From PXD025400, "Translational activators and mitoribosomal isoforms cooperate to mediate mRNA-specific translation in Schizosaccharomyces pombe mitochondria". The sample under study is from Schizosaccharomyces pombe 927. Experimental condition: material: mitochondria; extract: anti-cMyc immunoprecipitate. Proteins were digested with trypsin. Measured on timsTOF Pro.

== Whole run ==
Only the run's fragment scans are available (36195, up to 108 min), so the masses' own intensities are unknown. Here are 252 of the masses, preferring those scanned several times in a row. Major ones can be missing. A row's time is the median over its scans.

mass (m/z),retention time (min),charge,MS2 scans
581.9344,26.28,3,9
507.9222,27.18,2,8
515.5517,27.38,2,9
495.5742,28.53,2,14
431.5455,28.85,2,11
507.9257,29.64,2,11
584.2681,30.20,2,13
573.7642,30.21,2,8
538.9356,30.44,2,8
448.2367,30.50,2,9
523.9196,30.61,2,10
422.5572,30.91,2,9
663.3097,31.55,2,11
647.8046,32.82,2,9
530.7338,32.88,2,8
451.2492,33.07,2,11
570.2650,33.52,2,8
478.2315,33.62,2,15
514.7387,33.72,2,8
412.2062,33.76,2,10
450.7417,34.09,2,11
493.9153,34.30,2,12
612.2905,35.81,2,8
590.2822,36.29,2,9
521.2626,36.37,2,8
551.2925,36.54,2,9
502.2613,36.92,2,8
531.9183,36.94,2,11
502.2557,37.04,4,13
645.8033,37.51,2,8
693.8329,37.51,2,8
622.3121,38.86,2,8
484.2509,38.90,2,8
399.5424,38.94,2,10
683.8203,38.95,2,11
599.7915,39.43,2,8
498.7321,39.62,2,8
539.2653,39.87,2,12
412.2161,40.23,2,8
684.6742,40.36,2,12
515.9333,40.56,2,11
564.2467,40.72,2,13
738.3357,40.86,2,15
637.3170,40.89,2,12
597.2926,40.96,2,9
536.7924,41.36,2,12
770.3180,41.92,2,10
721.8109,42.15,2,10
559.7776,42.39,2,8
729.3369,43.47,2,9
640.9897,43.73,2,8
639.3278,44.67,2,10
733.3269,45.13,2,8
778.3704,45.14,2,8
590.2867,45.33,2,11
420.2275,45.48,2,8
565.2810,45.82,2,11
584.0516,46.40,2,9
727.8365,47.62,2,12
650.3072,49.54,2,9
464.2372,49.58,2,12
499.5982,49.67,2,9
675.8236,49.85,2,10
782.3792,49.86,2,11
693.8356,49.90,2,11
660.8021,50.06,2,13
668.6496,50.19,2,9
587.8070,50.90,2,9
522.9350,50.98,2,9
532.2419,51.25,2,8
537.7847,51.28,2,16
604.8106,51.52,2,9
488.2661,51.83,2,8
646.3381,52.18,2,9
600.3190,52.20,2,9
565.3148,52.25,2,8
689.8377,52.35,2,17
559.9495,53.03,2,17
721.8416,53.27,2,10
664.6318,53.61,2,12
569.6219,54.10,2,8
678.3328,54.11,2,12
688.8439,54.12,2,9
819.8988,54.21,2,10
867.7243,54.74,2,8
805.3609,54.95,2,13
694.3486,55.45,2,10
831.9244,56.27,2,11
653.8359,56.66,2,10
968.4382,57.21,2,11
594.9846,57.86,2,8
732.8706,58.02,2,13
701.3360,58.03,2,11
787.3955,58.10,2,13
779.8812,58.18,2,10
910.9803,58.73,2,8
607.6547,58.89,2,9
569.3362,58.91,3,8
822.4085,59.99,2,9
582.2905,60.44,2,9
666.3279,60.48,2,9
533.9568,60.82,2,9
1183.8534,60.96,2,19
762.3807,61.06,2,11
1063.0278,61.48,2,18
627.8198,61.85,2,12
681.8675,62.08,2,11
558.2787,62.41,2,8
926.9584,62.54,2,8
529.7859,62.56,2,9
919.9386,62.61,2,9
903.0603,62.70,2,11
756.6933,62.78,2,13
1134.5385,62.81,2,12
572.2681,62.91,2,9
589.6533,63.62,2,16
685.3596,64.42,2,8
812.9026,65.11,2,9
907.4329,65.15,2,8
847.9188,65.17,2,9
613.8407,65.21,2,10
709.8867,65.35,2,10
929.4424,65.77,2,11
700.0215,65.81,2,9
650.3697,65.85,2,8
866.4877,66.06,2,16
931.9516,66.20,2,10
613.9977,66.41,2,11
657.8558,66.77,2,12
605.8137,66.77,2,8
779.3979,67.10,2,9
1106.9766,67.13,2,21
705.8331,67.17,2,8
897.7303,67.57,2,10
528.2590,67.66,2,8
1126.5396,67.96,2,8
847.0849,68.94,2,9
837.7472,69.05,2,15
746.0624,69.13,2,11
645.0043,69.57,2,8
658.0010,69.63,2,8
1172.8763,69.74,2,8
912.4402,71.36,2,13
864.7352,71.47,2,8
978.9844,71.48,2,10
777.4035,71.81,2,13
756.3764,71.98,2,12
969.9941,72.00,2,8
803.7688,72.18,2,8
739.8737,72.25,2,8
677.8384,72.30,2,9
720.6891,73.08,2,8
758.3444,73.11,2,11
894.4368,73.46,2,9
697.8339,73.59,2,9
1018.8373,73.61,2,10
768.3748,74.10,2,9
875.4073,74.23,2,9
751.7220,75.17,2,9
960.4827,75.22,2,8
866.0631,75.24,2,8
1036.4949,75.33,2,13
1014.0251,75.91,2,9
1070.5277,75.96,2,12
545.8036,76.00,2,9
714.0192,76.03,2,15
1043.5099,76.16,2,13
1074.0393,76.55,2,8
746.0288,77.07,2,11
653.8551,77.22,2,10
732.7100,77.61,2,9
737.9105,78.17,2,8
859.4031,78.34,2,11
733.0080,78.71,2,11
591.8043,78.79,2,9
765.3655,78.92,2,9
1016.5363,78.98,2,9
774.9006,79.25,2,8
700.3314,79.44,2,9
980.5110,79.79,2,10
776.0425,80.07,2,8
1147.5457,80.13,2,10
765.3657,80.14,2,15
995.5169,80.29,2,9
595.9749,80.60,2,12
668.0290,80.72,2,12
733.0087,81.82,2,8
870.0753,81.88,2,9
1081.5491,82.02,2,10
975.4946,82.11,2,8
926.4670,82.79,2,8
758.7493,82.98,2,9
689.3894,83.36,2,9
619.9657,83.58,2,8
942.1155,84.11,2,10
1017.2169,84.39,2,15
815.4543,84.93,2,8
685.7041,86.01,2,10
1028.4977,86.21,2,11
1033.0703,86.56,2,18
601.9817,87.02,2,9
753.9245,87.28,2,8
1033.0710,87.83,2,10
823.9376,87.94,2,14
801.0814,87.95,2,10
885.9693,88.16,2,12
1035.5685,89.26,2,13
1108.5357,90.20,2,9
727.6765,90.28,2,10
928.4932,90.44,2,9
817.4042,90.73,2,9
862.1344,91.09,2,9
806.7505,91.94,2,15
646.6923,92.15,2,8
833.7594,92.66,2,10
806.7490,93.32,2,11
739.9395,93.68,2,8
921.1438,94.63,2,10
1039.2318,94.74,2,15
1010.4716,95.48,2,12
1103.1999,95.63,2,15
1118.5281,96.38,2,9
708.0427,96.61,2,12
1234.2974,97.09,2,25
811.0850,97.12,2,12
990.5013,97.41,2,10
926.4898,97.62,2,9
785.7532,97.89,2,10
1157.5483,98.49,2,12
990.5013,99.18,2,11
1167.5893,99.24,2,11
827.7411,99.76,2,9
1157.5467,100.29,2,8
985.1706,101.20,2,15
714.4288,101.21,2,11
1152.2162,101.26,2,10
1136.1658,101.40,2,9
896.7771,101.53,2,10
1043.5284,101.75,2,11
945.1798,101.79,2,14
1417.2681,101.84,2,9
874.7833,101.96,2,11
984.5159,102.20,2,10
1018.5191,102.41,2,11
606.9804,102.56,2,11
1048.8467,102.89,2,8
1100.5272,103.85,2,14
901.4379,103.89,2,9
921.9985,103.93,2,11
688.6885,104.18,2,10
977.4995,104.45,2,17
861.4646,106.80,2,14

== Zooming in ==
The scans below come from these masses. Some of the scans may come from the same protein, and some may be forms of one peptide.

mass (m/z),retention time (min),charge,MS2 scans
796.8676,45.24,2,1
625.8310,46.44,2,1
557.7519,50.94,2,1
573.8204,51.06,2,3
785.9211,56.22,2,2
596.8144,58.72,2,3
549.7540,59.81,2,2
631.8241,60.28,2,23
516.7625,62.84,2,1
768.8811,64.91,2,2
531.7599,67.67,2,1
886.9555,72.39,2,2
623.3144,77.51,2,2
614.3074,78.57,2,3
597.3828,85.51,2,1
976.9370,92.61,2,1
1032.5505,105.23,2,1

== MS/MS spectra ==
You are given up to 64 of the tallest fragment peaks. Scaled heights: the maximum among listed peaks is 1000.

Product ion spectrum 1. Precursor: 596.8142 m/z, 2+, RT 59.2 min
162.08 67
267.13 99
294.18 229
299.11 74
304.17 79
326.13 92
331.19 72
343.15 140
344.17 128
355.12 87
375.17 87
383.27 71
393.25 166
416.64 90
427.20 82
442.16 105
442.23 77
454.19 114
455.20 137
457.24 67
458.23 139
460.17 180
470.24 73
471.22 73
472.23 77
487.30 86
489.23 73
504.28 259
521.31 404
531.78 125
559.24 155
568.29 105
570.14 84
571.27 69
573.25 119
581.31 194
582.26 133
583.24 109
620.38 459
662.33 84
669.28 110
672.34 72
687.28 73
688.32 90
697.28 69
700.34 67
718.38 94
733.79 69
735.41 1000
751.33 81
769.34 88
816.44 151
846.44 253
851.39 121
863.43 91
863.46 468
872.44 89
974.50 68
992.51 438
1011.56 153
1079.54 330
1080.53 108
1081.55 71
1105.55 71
Match: LSEQDVQVFK
P(correct): 99%
Not ruled out: none found
From: Putative D-lactate dehydrogenase C713.03, mitochondrial (SPBC713.03, Q9C1X2)
Peaks accounted for: y2 = 294.18; y3 = 393.25; internal-DVQV = 442.23; b4 = 458.23; internal-SEQD = 460.17; internal-QDVQ = 471.22; y4-NH3 = 504.28; y4 = 521.31; b5 = 573.25; y5 = 620.38; y6-NH3 = 718.38; y6 = 735.41; y7-NH3 = 846.44; y7 = 863.46; y8-H2O = 974.50; y8 = 992.51; y9 = 1079.54

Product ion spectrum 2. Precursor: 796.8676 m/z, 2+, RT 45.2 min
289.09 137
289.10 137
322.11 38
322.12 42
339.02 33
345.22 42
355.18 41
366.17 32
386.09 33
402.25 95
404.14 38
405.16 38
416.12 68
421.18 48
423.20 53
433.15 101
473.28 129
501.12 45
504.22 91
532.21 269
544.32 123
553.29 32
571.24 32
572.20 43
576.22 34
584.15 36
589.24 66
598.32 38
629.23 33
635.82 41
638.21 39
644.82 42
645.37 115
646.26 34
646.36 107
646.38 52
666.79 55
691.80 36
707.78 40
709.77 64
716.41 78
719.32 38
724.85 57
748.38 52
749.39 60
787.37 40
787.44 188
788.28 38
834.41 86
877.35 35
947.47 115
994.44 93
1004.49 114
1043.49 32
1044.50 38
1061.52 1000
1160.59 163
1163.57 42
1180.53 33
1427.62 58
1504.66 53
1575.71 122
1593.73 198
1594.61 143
Match: GSC[Carbamidomethyl]QVGGC[Carbamidomethyl]AATAAGGLR
P(correct): 99%
Not ruled out: none found
From: Putative D-lactate dehydrogenase C713.03, mitochondrial (SPBC713.03, Q9C1X2)
Peaks accounted for: y3 = 345.22; y4 = 402.25; a4 = 405.16; b4-NH3 = 416.12; b4 = 433.15; y5 = 473.28; a5 = 504.22; b5 = 532.21; y6 = 544.32; b6-H2O = 571.24; b6 = 589.24; b7-NH3 = 629.23; y14-H2O++ = 635.82; y14++ = 644.82; y7 = 645.37; b7 = 646.26; y8 = 716.41; y15++ = 724.85; y9 = 787.44; b8-H2O = 788.28; y10 = 947.47; y11 = 1004.49; y12-H2O = 1043.49; y12-NH3 = 1044.50; y12 = 1061.52; y13 = 1160.59

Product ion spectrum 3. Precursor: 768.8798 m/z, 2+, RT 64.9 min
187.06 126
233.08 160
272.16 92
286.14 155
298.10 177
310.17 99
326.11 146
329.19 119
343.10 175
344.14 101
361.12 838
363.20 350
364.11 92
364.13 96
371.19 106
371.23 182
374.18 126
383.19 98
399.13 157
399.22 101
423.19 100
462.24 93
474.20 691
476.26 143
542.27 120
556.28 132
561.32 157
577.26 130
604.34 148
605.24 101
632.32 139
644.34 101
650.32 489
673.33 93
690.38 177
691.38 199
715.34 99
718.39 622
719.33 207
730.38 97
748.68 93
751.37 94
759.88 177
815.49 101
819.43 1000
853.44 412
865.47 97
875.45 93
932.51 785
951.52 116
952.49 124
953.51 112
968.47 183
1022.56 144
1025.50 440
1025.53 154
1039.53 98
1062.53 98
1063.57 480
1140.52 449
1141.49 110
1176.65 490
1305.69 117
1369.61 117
Match: C[Carbamidomethyl]AELMLTNQISTR
P(correct): 99%
Not ruled out: none found
From: Phosphatidate cytidylyltransferase, mitochondrial (tam41, O74339)
Peaks accounted for: b3-H2O = 343.10; b3 = 361.12; y3 = 363.20; internal-ELM = 374.18; b4 = 474.20; y5 = 604.34; b5 = 605.24; y11-H2O++ = 644.34; y6 = 718.39; precursor-H2O++ = 759.88; y7 = 819.43; y8 = 932.51; y9 = 1063.57; y10 = 1176.65; y11 = 1305.69

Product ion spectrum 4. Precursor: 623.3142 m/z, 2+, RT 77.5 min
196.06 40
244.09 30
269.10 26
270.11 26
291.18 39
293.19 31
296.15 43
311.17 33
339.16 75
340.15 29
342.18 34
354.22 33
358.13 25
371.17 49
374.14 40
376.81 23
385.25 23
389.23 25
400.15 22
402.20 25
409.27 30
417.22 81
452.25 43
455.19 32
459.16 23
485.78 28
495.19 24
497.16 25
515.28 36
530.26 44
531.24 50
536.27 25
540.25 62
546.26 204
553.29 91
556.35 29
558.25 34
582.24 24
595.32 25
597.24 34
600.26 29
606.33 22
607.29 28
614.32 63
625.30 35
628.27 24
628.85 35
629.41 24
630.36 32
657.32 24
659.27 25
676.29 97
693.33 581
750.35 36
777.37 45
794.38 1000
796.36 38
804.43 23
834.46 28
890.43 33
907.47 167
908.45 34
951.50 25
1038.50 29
Match: [Gln->pyro-Glu]-QNLLTFENQR
P(correct): 99%
Not ruled out: none found
From: Phosphatidate cytidylyltransferase, mitochondrial (tam41, O74339)
Peaks accounted for: internal-EN = 244.09; a3 = 311.17; b3 = 339.16; y3 = 417.22; b4 = 452.25; b5-NH3 = 536.27; y4 = 546.26; b5 = 553.29; precursor-H2O++ = 614.32; y5-NH3 = 676.29; y5 = 693.33; y6 = 794.38; y7-NH3 = 890.43; y7 = 907.47

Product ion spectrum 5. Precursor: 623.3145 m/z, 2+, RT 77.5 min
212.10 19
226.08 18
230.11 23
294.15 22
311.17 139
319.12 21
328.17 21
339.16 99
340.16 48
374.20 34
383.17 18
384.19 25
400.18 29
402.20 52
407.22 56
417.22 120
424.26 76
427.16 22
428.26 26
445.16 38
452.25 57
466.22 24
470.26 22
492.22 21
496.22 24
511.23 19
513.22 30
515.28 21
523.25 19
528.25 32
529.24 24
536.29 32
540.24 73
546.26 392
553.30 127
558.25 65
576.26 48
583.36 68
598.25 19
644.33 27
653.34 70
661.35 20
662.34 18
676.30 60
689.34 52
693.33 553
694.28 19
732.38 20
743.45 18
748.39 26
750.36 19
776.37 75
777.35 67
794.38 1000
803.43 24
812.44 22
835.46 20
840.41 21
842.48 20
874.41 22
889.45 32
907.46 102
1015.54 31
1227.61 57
Same precursor as scan 4 and at about the same time. Recurring here: that scan's b3, b4, b5, y3, y4, y5, y6 and y7.
Match: [Gln->pyro-Glu]-QNLLTFENQR
P(correct): 99%
Not ruled out: none found
From: Phosphatidate cytidylyltransferase, mitochondrial (tam41, O74339)
Peaks accounted for: b2 = 226.08; a3 = 311.17; b3 = 339.16; y3 = 417.22; a4 = 424.26; b4 = 452.25; y4-H2O = 528.25; y4-NH3 = 529.24; y4 = 546.26; b5 = 553.30; y5-NH3 = 676.30; y5 = 693.33; y6-H2O = 776.37; y6-NH3 = 777.35; y6 = 794.38; y7-H2O = 889.45; y7 = 907.46

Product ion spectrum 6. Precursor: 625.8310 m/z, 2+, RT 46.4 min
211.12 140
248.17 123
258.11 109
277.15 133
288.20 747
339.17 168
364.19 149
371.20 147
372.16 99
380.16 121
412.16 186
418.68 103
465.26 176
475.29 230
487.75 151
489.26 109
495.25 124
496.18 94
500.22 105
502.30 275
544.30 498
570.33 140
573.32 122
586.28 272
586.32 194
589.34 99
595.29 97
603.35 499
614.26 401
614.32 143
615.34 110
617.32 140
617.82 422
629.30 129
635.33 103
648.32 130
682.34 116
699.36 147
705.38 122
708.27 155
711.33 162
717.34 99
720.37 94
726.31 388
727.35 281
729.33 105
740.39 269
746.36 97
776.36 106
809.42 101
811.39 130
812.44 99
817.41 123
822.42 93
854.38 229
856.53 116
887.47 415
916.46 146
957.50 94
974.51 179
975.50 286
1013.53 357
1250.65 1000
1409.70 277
Match: YLSFHQNITK
P(correct): 99%
Not ruled out: none found
From: Phosphatidate cytidylyltransferase, mitochondrial (tam41, O74339)
Peaks accounted for: b2 = 277.15; b3 = 364.19; y4 = 475.29; y8++ = 487.75; y9++ = 544.30; y5-NH3 = 586.32; y5 = 603.35; precursor-NH3++ = 617.32; b5 = 648.32; y6 = 740.39; b6 = 776.36; y7 = 887.47; y8-NH3 = 957.50; y8 = 974.51

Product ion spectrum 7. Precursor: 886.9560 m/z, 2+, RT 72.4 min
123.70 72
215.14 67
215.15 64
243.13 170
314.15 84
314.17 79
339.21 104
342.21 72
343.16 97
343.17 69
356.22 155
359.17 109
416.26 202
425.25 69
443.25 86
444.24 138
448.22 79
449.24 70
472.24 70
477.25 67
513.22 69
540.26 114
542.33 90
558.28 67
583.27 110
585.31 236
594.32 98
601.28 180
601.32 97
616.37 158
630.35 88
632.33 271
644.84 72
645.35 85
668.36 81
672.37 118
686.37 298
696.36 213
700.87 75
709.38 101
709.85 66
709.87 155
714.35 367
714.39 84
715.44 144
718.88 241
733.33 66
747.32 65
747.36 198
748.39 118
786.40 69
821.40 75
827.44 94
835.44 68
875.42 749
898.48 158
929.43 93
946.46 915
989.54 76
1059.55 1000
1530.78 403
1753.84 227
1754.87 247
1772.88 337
Match: EIISDGVLAQDESQLR
P(correct): 99%
Not ruled out: none found
From: Putative D-lactate dehydrogenase C713.03, mitochondrial (SPBC713.03, Q9C1X2)
Peaks accounted for: a2 = 215.14; b2 = 243.13; b3 = 356.22; y3 = 416.26; b4-H2O = 425.25; b4 = 443.25; b5-H2O = 540.26; b5 = 558.28; y5 = 632.33; a7 = 686.37; b7-H2O = 696.36; b7 = 714.35; y6 = 747.36; b8 = 827.44; y7 = 875.42; b9 = 898.48; y8-NH3 = 929.43; y8 = 946.46; y9 = 1059.55; y14 = 1530.78

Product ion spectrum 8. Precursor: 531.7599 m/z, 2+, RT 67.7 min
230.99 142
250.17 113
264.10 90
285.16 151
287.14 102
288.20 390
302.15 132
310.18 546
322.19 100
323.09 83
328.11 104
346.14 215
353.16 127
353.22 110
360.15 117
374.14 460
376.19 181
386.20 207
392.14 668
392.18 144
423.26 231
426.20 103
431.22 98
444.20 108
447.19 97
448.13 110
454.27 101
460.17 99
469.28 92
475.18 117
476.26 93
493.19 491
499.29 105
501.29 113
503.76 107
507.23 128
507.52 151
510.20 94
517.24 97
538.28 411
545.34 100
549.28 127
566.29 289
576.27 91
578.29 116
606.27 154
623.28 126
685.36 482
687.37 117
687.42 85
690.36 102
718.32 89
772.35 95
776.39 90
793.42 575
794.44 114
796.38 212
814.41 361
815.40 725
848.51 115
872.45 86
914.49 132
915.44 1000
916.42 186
Match: FTEFDLYK
P(correct): 99%
Not ruled out: none found
From: Phosphatidate cytidylyltransferase, mitochondrial (tam41, O74339)
Peaks accounted for: y2 = 310.18; b3-H2O = 360.15; internal-DLY = 392.18; y3 = 423.26; b4-H2O = 507.23; y4 = 538.28; y5 = 685.36; y6-H2O = 796.38; y6 = 814.41; y7 = 915.44; b7 = 916.42

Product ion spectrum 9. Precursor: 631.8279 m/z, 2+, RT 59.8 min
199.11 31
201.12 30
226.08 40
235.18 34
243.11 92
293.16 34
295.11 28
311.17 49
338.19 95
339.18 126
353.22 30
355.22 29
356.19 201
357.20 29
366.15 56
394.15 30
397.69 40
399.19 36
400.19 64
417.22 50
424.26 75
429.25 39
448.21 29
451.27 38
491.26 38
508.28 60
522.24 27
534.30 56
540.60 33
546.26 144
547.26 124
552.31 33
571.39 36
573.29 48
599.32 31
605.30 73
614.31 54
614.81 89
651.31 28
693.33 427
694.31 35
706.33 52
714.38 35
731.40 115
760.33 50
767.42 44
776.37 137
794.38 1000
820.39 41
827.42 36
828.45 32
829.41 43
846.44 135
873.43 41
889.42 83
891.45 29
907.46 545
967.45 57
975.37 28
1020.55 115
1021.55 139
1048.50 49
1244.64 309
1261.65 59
Relative to scan 5, this peptide measures about 17.03 Da heavier. Recurring here: scan 5's y3, y4, y5, y6 and y7. Shifted by that mass: scan 5's b2 to 243.11, b3 to 356.19.
Match: QNLLTFENQR
P(correct): 99%
Not ruled out: none found
From: Phosphatidate cytidylyltransferase, mitochondrial (tam41, O74339)
Peaks accounted for: b2-NH3 = 226.08; b2 = 243.11; b3-H2O = 338.19; b3 = 356.19; y6++ = 397.69; y3-NH3 = 400.19; y3 = 417.22; b4-H2O = 451.27; y4 = 546.26; b5-H2O = 552.31; y5 = 693.33; y6-H2O = 776.37; y6 = 794.38; b7-NH3 = 829.41; b7 = 846.44; y7 = 907.46; y8 = 1020.55; y8 iso1 = 1021.55

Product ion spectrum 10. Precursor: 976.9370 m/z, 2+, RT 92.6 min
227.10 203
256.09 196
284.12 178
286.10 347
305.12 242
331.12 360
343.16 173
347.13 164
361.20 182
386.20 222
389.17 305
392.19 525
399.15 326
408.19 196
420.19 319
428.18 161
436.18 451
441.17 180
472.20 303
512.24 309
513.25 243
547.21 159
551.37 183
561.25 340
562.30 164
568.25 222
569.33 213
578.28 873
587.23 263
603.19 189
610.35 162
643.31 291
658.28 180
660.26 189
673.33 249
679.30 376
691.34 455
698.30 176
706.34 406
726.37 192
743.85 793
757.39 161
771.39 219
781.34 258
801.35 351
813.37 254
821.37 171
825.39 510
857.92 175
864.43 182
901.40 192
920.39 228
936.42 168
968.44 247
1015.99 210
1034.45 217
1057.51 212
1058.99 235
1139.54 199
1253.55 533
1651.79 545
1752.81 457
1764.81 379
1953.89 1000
Match: STDPADLDAFNIDWMNK
P(correct): 90%
Not ruled out: none found
From: Putative D-lactate dehydrogenase C713.03, mitochondrial (SPBC713.03, Q9C1X2)
Peaks accounted for: b3-H2O = 286.10; y3 = 392.19; internal-DPAD = 399.15; b5 = 472.20; internal-PADLD = 512.24; y4-NH3 = 561.25; y4 = 578.28; b6 = 587.23; y14++ = 825.39; precursor-NH3++ = 968.44; y10 = 1253.55; y15 = 1764.81

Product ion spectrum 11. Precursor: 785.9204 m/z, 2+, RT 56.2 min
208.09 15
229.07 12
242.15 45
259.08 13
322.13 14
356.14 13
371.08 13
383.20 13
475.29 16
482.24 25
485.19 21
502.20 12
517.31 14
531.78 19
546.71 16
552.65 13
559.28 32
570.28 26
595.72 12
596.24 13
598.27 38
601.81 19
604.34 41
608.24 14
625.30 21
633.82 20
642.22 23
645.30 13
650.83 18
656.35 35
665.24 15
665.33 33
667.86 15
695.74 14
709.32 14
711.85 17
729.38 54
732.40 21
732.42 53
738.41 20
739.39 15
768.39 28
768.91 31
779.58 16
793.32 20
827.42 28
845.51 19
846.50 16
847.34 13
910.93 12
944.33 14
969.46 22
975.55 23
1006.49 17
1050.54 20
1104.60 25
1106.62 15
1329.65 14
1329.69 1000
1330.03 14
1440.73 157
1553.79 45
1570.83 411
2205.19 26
Match: IQPEEELKENLTK
P(correct): 99%
Not ruled out: none found
From: Phosphatidate cytidylyltransferase, mitochondrial (tam41, O74339)
Peaks accounted for: b2 = 242.15; internal-PEE = 356.14; y4 = 475.29; internal-PEEEL = 598.27; y5 = 604.34; y11-H2O++ = 656.35; y12++ = 729.38; y6 = 732.42; y7 = 845.51; y11 = 1329.69; y12-NH3 = 1440.73; precursor = 1570.83

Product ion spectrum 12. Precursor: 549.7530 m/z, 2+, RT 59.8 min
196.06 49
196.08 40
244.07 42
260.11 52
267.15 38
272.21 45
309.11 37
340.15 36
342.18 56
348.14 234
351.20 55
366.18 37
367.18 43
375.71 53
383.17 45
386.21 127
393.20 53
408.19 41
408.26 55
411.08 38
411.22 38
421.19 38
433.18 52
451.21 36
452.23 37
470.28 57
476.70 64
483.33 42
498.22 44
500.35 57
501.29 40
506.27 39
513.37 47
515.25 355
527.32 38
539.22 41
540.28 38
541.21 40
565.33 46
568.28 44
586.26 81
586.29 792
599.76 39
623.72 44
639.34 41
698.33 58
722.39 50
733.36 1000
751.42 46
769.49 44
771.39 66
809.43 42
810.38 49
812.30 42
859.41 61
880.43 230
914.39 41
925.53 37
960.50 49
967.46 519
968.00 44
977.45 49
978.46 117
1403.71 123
Match: MSFFAENPR
P(correct): 99%
Not ruled out: none found
From: Phosphatidate cytidylyltransferase, mitochondrial (tam41, O74339)
Peaks accounted for: b3-H2O = 348.14; internal-FFA = 366.18; y6++ = 367.18; y3 = 386.21; y4 = 515.25; y5-H2O = 568.28; y5 = 586.29; y6 = 733.36; y7 = 880.43; y8 = 967.46

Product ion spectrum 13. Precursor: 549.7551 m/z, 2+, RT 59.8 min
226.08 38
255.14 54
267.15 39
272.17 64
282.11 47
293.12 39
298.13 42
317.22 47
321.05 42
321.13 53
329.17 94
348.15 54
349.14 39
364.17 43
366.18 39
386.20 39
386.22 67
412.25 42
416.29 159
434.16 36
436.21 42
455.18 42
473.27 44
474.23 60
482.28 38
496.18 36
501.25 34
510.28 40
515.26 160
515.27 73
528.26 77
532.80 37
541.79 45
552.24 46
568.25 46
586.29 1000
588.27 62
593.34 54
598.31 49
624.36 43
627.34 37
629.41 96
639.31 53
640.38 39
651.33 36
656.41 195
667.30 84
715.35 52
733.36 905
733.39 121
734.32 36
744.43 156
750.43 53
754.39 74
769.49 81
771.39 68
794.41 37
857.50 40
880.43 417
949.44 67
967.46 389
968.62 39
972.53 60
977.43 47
Same precursor as scan 12 and at about the same time. Shared peaks include scan 12's y3, y4, y5, y6, y7 and y8.
Match: MSFFAENPR
P(correct): 99%
Not ruled out: none found
From: Phosphatidate cytidylyltransferase, mitochondrial (tam41, O74339)
Peaks accounted for: y2-NH3 = 255.14; y2 = 272.17; internal-FFA = 366.18; y3 = 386.22; y4 = 515.26; y5 = 586.29; y6-H2O = 715.35; y6 = 733.36; y7 = 880.43; y8-H2O = 949.44; y8 = 967.46

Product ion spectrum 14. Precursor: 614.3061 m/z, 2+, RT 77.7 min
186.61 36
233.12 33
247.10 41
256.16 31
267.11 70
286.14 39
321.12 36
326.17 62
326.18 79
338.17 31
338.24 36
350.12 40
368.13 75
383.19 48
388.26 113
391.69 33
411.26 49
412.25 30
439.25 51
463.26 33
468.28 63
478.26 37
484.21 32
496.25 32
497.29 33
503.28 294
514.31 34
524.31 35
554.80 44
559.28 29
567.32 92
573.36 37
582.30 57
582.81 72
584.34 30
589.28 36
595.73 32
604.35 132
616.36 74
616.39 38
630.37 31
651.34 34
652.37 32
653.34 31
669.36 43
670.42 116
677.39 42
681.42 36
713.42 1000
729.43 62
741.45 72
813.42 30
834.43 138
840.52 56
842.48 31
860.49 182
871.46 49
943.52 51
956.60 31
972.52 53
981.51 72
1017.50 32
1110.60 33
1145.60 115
Match: GYM[Oxidation]FPLDLGAK
P(correct): 99%
Not ruled out: none found
From: Putative D-lactate dehydrogenase C713.03, mitochondrial (SPBC713.03, Q9C1X2)
Peaks accounted for: internal-DLG = 286.14; internal-PLD = 326.17; b3-H2O = 350.12; b3 = 368.13; y4 = 388.26; internal-PLDL = 439.25; y5 = 503.28; internal-PLDLGA = 567.32; y6 = 616.36; y7 = 713.42; y8-H2O = 842.48; y8 = 860.49; y9-CH4SO = 943.52; b10-CH4SO = 1017.50

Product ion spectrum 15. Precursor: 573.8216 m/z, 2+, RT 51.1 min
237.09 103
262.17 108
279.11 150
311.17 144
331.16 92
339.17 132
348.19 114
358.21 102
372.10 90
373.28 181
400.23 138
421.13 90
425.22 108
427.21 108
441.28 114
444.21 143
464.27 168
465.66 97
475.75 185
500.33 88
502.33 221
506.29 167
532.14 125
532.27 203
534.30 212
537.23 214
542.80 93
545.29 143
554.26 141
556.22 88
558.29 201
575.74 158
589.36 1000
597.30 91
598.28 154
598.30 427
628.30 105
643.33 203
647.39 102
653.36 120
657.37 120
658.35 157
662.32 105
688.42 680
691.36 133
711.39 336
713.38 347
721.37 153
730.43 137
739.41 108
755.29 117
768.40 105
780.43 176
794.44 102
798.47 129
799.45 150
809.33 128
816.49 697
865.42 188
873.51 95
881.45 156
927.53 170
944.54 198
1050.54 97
Match: TTQQVSEILK
P(correct): 99%
Not ruled out: none found
From: Putative D-lactate dehydrogenase C713.03, mitochondrial (SPBC713.03, Q9C1X2)
Peaks accounted for: b3 = 331.16; y3 = 373.28; y7-NH3++ = 400.23; y8-NH3++ = 464.27; y4 = 502.33; b5 = 558.29; y5 = 589.36; b6-NH3 = 628.30; y6 = 688.42; y7-H2O = 798.47; y7-NH3 = 799.45; y7 = 816.49; y8-NH3 = 927.53; y8 = 944.54

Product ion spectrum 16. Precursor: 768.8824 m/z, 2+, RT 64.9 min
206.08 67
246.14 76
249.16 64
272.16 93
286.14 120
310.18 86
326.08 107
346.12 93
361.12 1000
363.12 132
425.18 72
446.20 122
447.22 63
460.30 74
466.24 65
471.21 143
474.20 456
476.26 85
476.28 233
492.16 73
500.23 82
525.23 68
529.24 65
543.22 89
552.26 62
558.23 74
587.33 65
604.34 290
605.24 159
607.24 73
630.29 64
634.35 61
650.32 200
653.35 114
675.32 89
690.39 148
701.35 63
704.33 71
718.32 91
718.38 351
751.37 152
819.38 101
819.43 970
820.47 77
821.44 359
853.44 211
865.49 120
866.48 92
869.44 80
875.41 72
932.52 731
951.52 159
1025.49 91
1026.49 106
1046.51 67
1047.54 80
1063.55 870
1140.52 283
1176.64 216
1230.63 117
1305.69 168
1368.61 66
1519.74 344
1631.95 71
Same precursor as scan 3 and at about the same time. Recurring here: scan 3's b5, y5, y6, y7, y8, y9, y10 and y11.
Match: C[Carbamidomethyl]AELMLTNQISTR
P(correct): 99%
Not ruled out: none found
From: Phosphatidate cytidylyltransferase, mitochondrial (tam41, O74339)
Peaks accounted for: b3 = 361.12; a4 = 446.20; b4 = 474.20; y4 = 476.28; y5 = 604.34; b5 = 605.24; y11++ = 653.35; y6-NH3 = 701.35; b6 = 718.32; y6 = 718.38; b7 = 819.38; y7 = 819.43; y8 = 932.52; y9 = 1063.55; y10 = 1176.64; y11 = 1305.69

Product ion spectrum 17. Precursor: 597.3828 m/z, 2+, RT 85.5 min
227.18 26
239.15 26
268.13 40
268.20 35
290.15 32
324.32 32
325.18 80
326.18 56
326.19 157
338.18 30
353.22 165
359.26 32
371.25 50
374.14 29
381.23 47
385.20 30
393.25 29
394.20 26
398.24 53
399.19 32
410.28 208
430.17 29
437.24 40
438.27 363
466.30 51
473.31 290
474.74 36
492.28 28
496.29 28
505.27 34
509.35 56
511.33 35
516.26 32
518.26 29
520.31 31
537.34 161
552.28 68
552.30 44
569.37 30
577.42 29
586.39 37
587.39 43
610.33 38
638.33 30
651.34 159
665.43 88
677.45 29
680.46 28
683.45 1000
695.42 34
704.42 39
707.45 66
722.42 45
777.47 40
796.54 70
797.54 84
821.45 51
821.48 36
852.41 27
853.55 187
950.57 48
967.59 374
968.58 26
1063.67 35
Match: LLNGLPLNLVK
P(correct): 99%
Not ruled out: none found
From: Phosphatidate cytidylyltransferase, mitochondrial (tam41, O74339)
Peaks accounted for: b2 = 227.18; y3 = 359.26; b4 = 398.24; internal-LPLN = 438.27; y4 = 473.31; b5 = 511.33; internal-PLNLV = 537.34; y5-NH3 = 569.37; y5 = 586.39; y6 = 683.45; y7 = 796.54; y8 = 853.55; y9-NH3 = 950.57; y9 = 967.59; y10-NH3 = 1063.67

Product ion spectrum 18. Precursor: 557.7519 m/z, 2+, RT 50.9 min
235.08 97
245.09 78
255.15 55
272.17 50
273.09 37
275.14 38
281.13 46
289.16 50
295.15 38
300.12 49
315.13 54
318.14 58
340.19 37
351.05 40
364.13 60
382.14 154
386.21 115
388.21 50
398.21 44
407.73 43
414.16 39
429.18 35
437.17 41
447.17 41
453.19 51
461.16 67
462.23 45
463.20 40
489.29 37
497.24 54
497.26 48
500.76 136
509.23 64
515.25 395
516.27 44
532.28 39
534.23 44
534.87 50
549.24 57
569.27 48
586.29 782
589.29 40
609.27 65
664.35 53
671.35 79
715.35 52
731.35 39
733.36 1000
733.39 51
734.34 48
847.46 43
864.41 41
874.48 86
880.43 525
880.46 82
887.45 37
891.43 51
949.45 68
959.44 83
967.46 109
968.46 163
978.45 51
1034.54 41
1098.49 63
Relative to scan 13, the neutral mass is about 15.99 Da heavier. The peaks in common include scan 13's y2, y3, y4, y5, y6, y7 and y8.
Match: M[Oxidation]SFFAENPR
P(correct): 99%
Not ruled out: none found
From: Phosphatidate cytidylyltransferase, mitochondrial (tam41, O74339)
Peaks accounted for: b2 = 235.08; y2-NH3 = 255.15; y2 = 272.17; internal-AEN = 315.13; b3-H2O = 364.13; b3 = 382.14; y3 = 386.21; y4-H2O = 497.24; y4 = 515.25; precursor-NH3++ = 549.24; y5-NH3 = 569.27; y5 = 586.29; y6-H2O = 715.35; y6 = 733.36; y7 = 880.43; y8-H2O = 949.45; y8 = 967.46

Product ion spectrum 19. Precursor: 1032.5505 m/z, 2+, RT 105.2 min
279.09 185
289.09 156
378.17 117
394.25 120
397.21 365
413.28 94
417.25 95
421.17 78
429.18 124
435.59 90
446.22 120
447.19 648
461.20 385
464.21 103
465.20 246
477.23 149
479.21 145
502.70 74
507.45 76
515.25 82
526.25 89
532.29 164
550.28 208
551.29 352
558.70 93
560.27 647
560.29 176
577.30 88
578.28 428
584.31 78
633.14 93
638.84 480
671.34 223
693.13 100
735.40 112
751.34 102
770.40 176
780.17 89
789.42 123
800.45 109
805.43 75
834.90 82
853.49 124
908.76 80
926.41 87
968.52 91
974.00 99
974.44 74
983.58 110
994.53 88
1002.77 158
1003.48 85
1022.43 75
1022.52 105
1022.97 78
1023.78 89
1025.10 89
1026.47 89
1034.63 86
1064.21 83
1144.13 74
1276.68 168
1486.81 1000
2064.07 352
Match: YDVSLPLPVLYDLVNDTK
P(correct): 90%
Not ruled out: none found
From: Putative D-lactate dehydrogenase C713.03, mitochondrial (SPBC713.03, Q9C1X2)
Peaks accounted for: b2 = 279.09; b3 = 378.17; b4-H2O = 447.19; b4 = 465.20; y4 = 477.23; a5 = 550.28; b5-H2O = 560.27; b5 = 578.28; y11++ = 638.84; y13-NH3++ = 735.40; b7-H2O = 770.40; y14++ = 800.45; y11 = 1276.68; y13 = 1486.81; precursor = 2064.07

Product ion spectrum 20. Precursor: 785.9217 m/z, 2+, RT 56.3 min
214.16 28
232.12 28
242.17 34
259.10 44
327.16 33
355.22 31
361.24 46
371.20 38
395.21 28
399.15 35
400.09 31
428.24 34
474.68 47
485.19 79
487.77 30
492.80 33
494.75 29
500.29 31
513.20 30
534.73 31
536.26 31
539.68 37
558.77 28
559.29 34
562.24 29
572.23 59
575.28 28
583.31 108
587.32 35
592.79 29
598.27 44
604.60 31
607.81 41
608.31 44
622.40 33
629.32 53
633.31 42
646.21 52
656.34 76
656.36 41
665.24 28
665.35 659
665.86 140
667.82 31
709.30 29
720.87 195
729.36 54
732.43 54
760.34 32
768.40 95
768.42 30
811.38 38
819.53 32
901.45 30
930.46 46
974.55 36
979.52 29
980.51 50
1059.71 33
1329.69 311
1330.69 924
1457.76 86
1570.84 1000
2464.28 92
Match: IQPEEELKENLTK
P(correct): 90%
Not ruled out: none found
From: Phosphatidate cytidylyltransferase, mitochondrial (tam41, O74339)
Peaks accounted for: a2 = 214.16; y3 = 361.24; internal-PEEE = 485.19; y8++ = 487.77; internal-PEEEL = 598.27; y10-H2O++ = 607.81; y10-NH3++ = 608.31; y11-H2O++ = 656.34; y11++ = 665.35; b6-NH3 = 709.30; y12-NH3++ = 720.87; y12++ = 729.36; y6 = 732.43; y8 = 974.55; y11 = 1329.69; y12 = 1457.76; precursor = 1570.84

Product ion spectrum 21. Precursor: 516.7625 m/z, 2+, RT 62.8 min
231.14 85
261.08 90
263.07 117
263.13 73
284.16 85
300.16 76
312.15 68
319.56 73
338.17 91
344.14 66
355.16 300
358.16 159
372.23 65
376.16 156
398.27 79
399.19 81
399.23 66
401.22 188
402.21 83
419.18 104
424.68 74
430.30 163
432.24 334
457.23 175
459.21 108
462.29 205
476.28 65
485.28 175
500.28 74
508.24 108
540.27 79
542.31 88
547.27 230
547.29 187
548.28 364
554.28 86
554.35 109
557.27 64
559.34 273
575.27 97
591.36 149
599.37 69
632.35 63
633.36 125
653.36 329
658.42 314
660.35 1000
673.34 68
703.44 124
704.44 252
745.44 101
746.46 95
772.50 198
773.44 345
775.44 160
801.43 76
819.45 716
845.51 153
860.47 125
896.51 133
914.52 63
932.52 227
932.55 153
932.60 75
Match: DGSLIDGLDK
P(correct): 99%
Not ruled out: none found
From: Putative D-lactate dehydrogenase C713.03, mitochondrial (SPBC713.03, Q9C1X2)
Peaks accounted for: b4-H2O = 355.16; internal-LIDG = 399.23; y4 = 432.24; y5 = 547.27; y6 = 660.35; y7 = 773.44; y8 = 860.47
Looks chimeric with: VLDELTLTK (2+), giving b4 = 457.23; y4 = 462.29; y7 = 819.45; y8 = 932.52

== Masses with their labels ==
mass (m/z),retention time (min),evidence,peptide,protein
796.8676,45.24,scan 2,GSC[Carbamidomethyl]QVGGC[Carbamidomethyl]AATAAGGLR,SPBC713.03
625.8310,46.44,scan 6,YLSFHQNITK,tam41
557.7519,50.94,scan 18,M[Oxidation]SFFAENPR,tam41
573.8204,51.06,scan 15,TTQQVSEILK,SPBC713.03
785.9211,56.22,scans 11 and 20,IQPEEELKENLTK,tam41
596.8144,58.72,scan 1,LSEQDVQVFK,SPBC713.03
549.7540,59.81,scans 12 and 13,MSFFAENPR,tam41
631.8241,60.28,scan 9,QNLLTFENQR,tam41
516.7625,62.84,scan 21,DGSLIDGLDK,SPBC713.03
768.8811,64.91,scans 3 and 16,C[Carbamidomethyl]AELMLTNQISTR,tam41
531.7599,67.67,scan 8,FTEFDLYK,tam41
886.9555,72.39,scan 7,EIISDGVLAQDESQLR,SPBC713.03
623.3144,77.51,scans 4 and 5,[Gln->pyro-Glu]-QNLLTFENQR,tam41
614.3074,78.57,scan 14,GYM[Oxidation]FPLDLGAK,SPBC713.03
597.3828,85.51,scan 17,LLNGLPLNLVK,tam41
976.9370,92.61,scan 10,STDPADLDAFNIDWMNK,SPBC713.03
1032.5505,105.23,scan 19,YDVSLPLPVLYDLVNDTK,SPBC713.03

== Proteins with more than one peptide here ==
- Scans 1, 2, 7, 10, 14, 15, 19 and 21: 8 peptides of Putative D-lactate dehydrogenase C713.03, mitochondrial (SPBC713.03, Q9C1X2). These scans cover residues 51-60, 66-92, 105-114, 182-209, 363-378 and 401-418 of its 526 residues.
- Scans 3, 4, 5, 6, 8, 9, 11, 12, 13, 16, 17, 18 and 20: 7 peptides of Phosphatidate cytidylyltransferase, mitochondrial (tam41, O74339). These scans cover residues 41-63, 217-224, 237-245, 292-301, 307-317 and 331-343 of its 393 residues.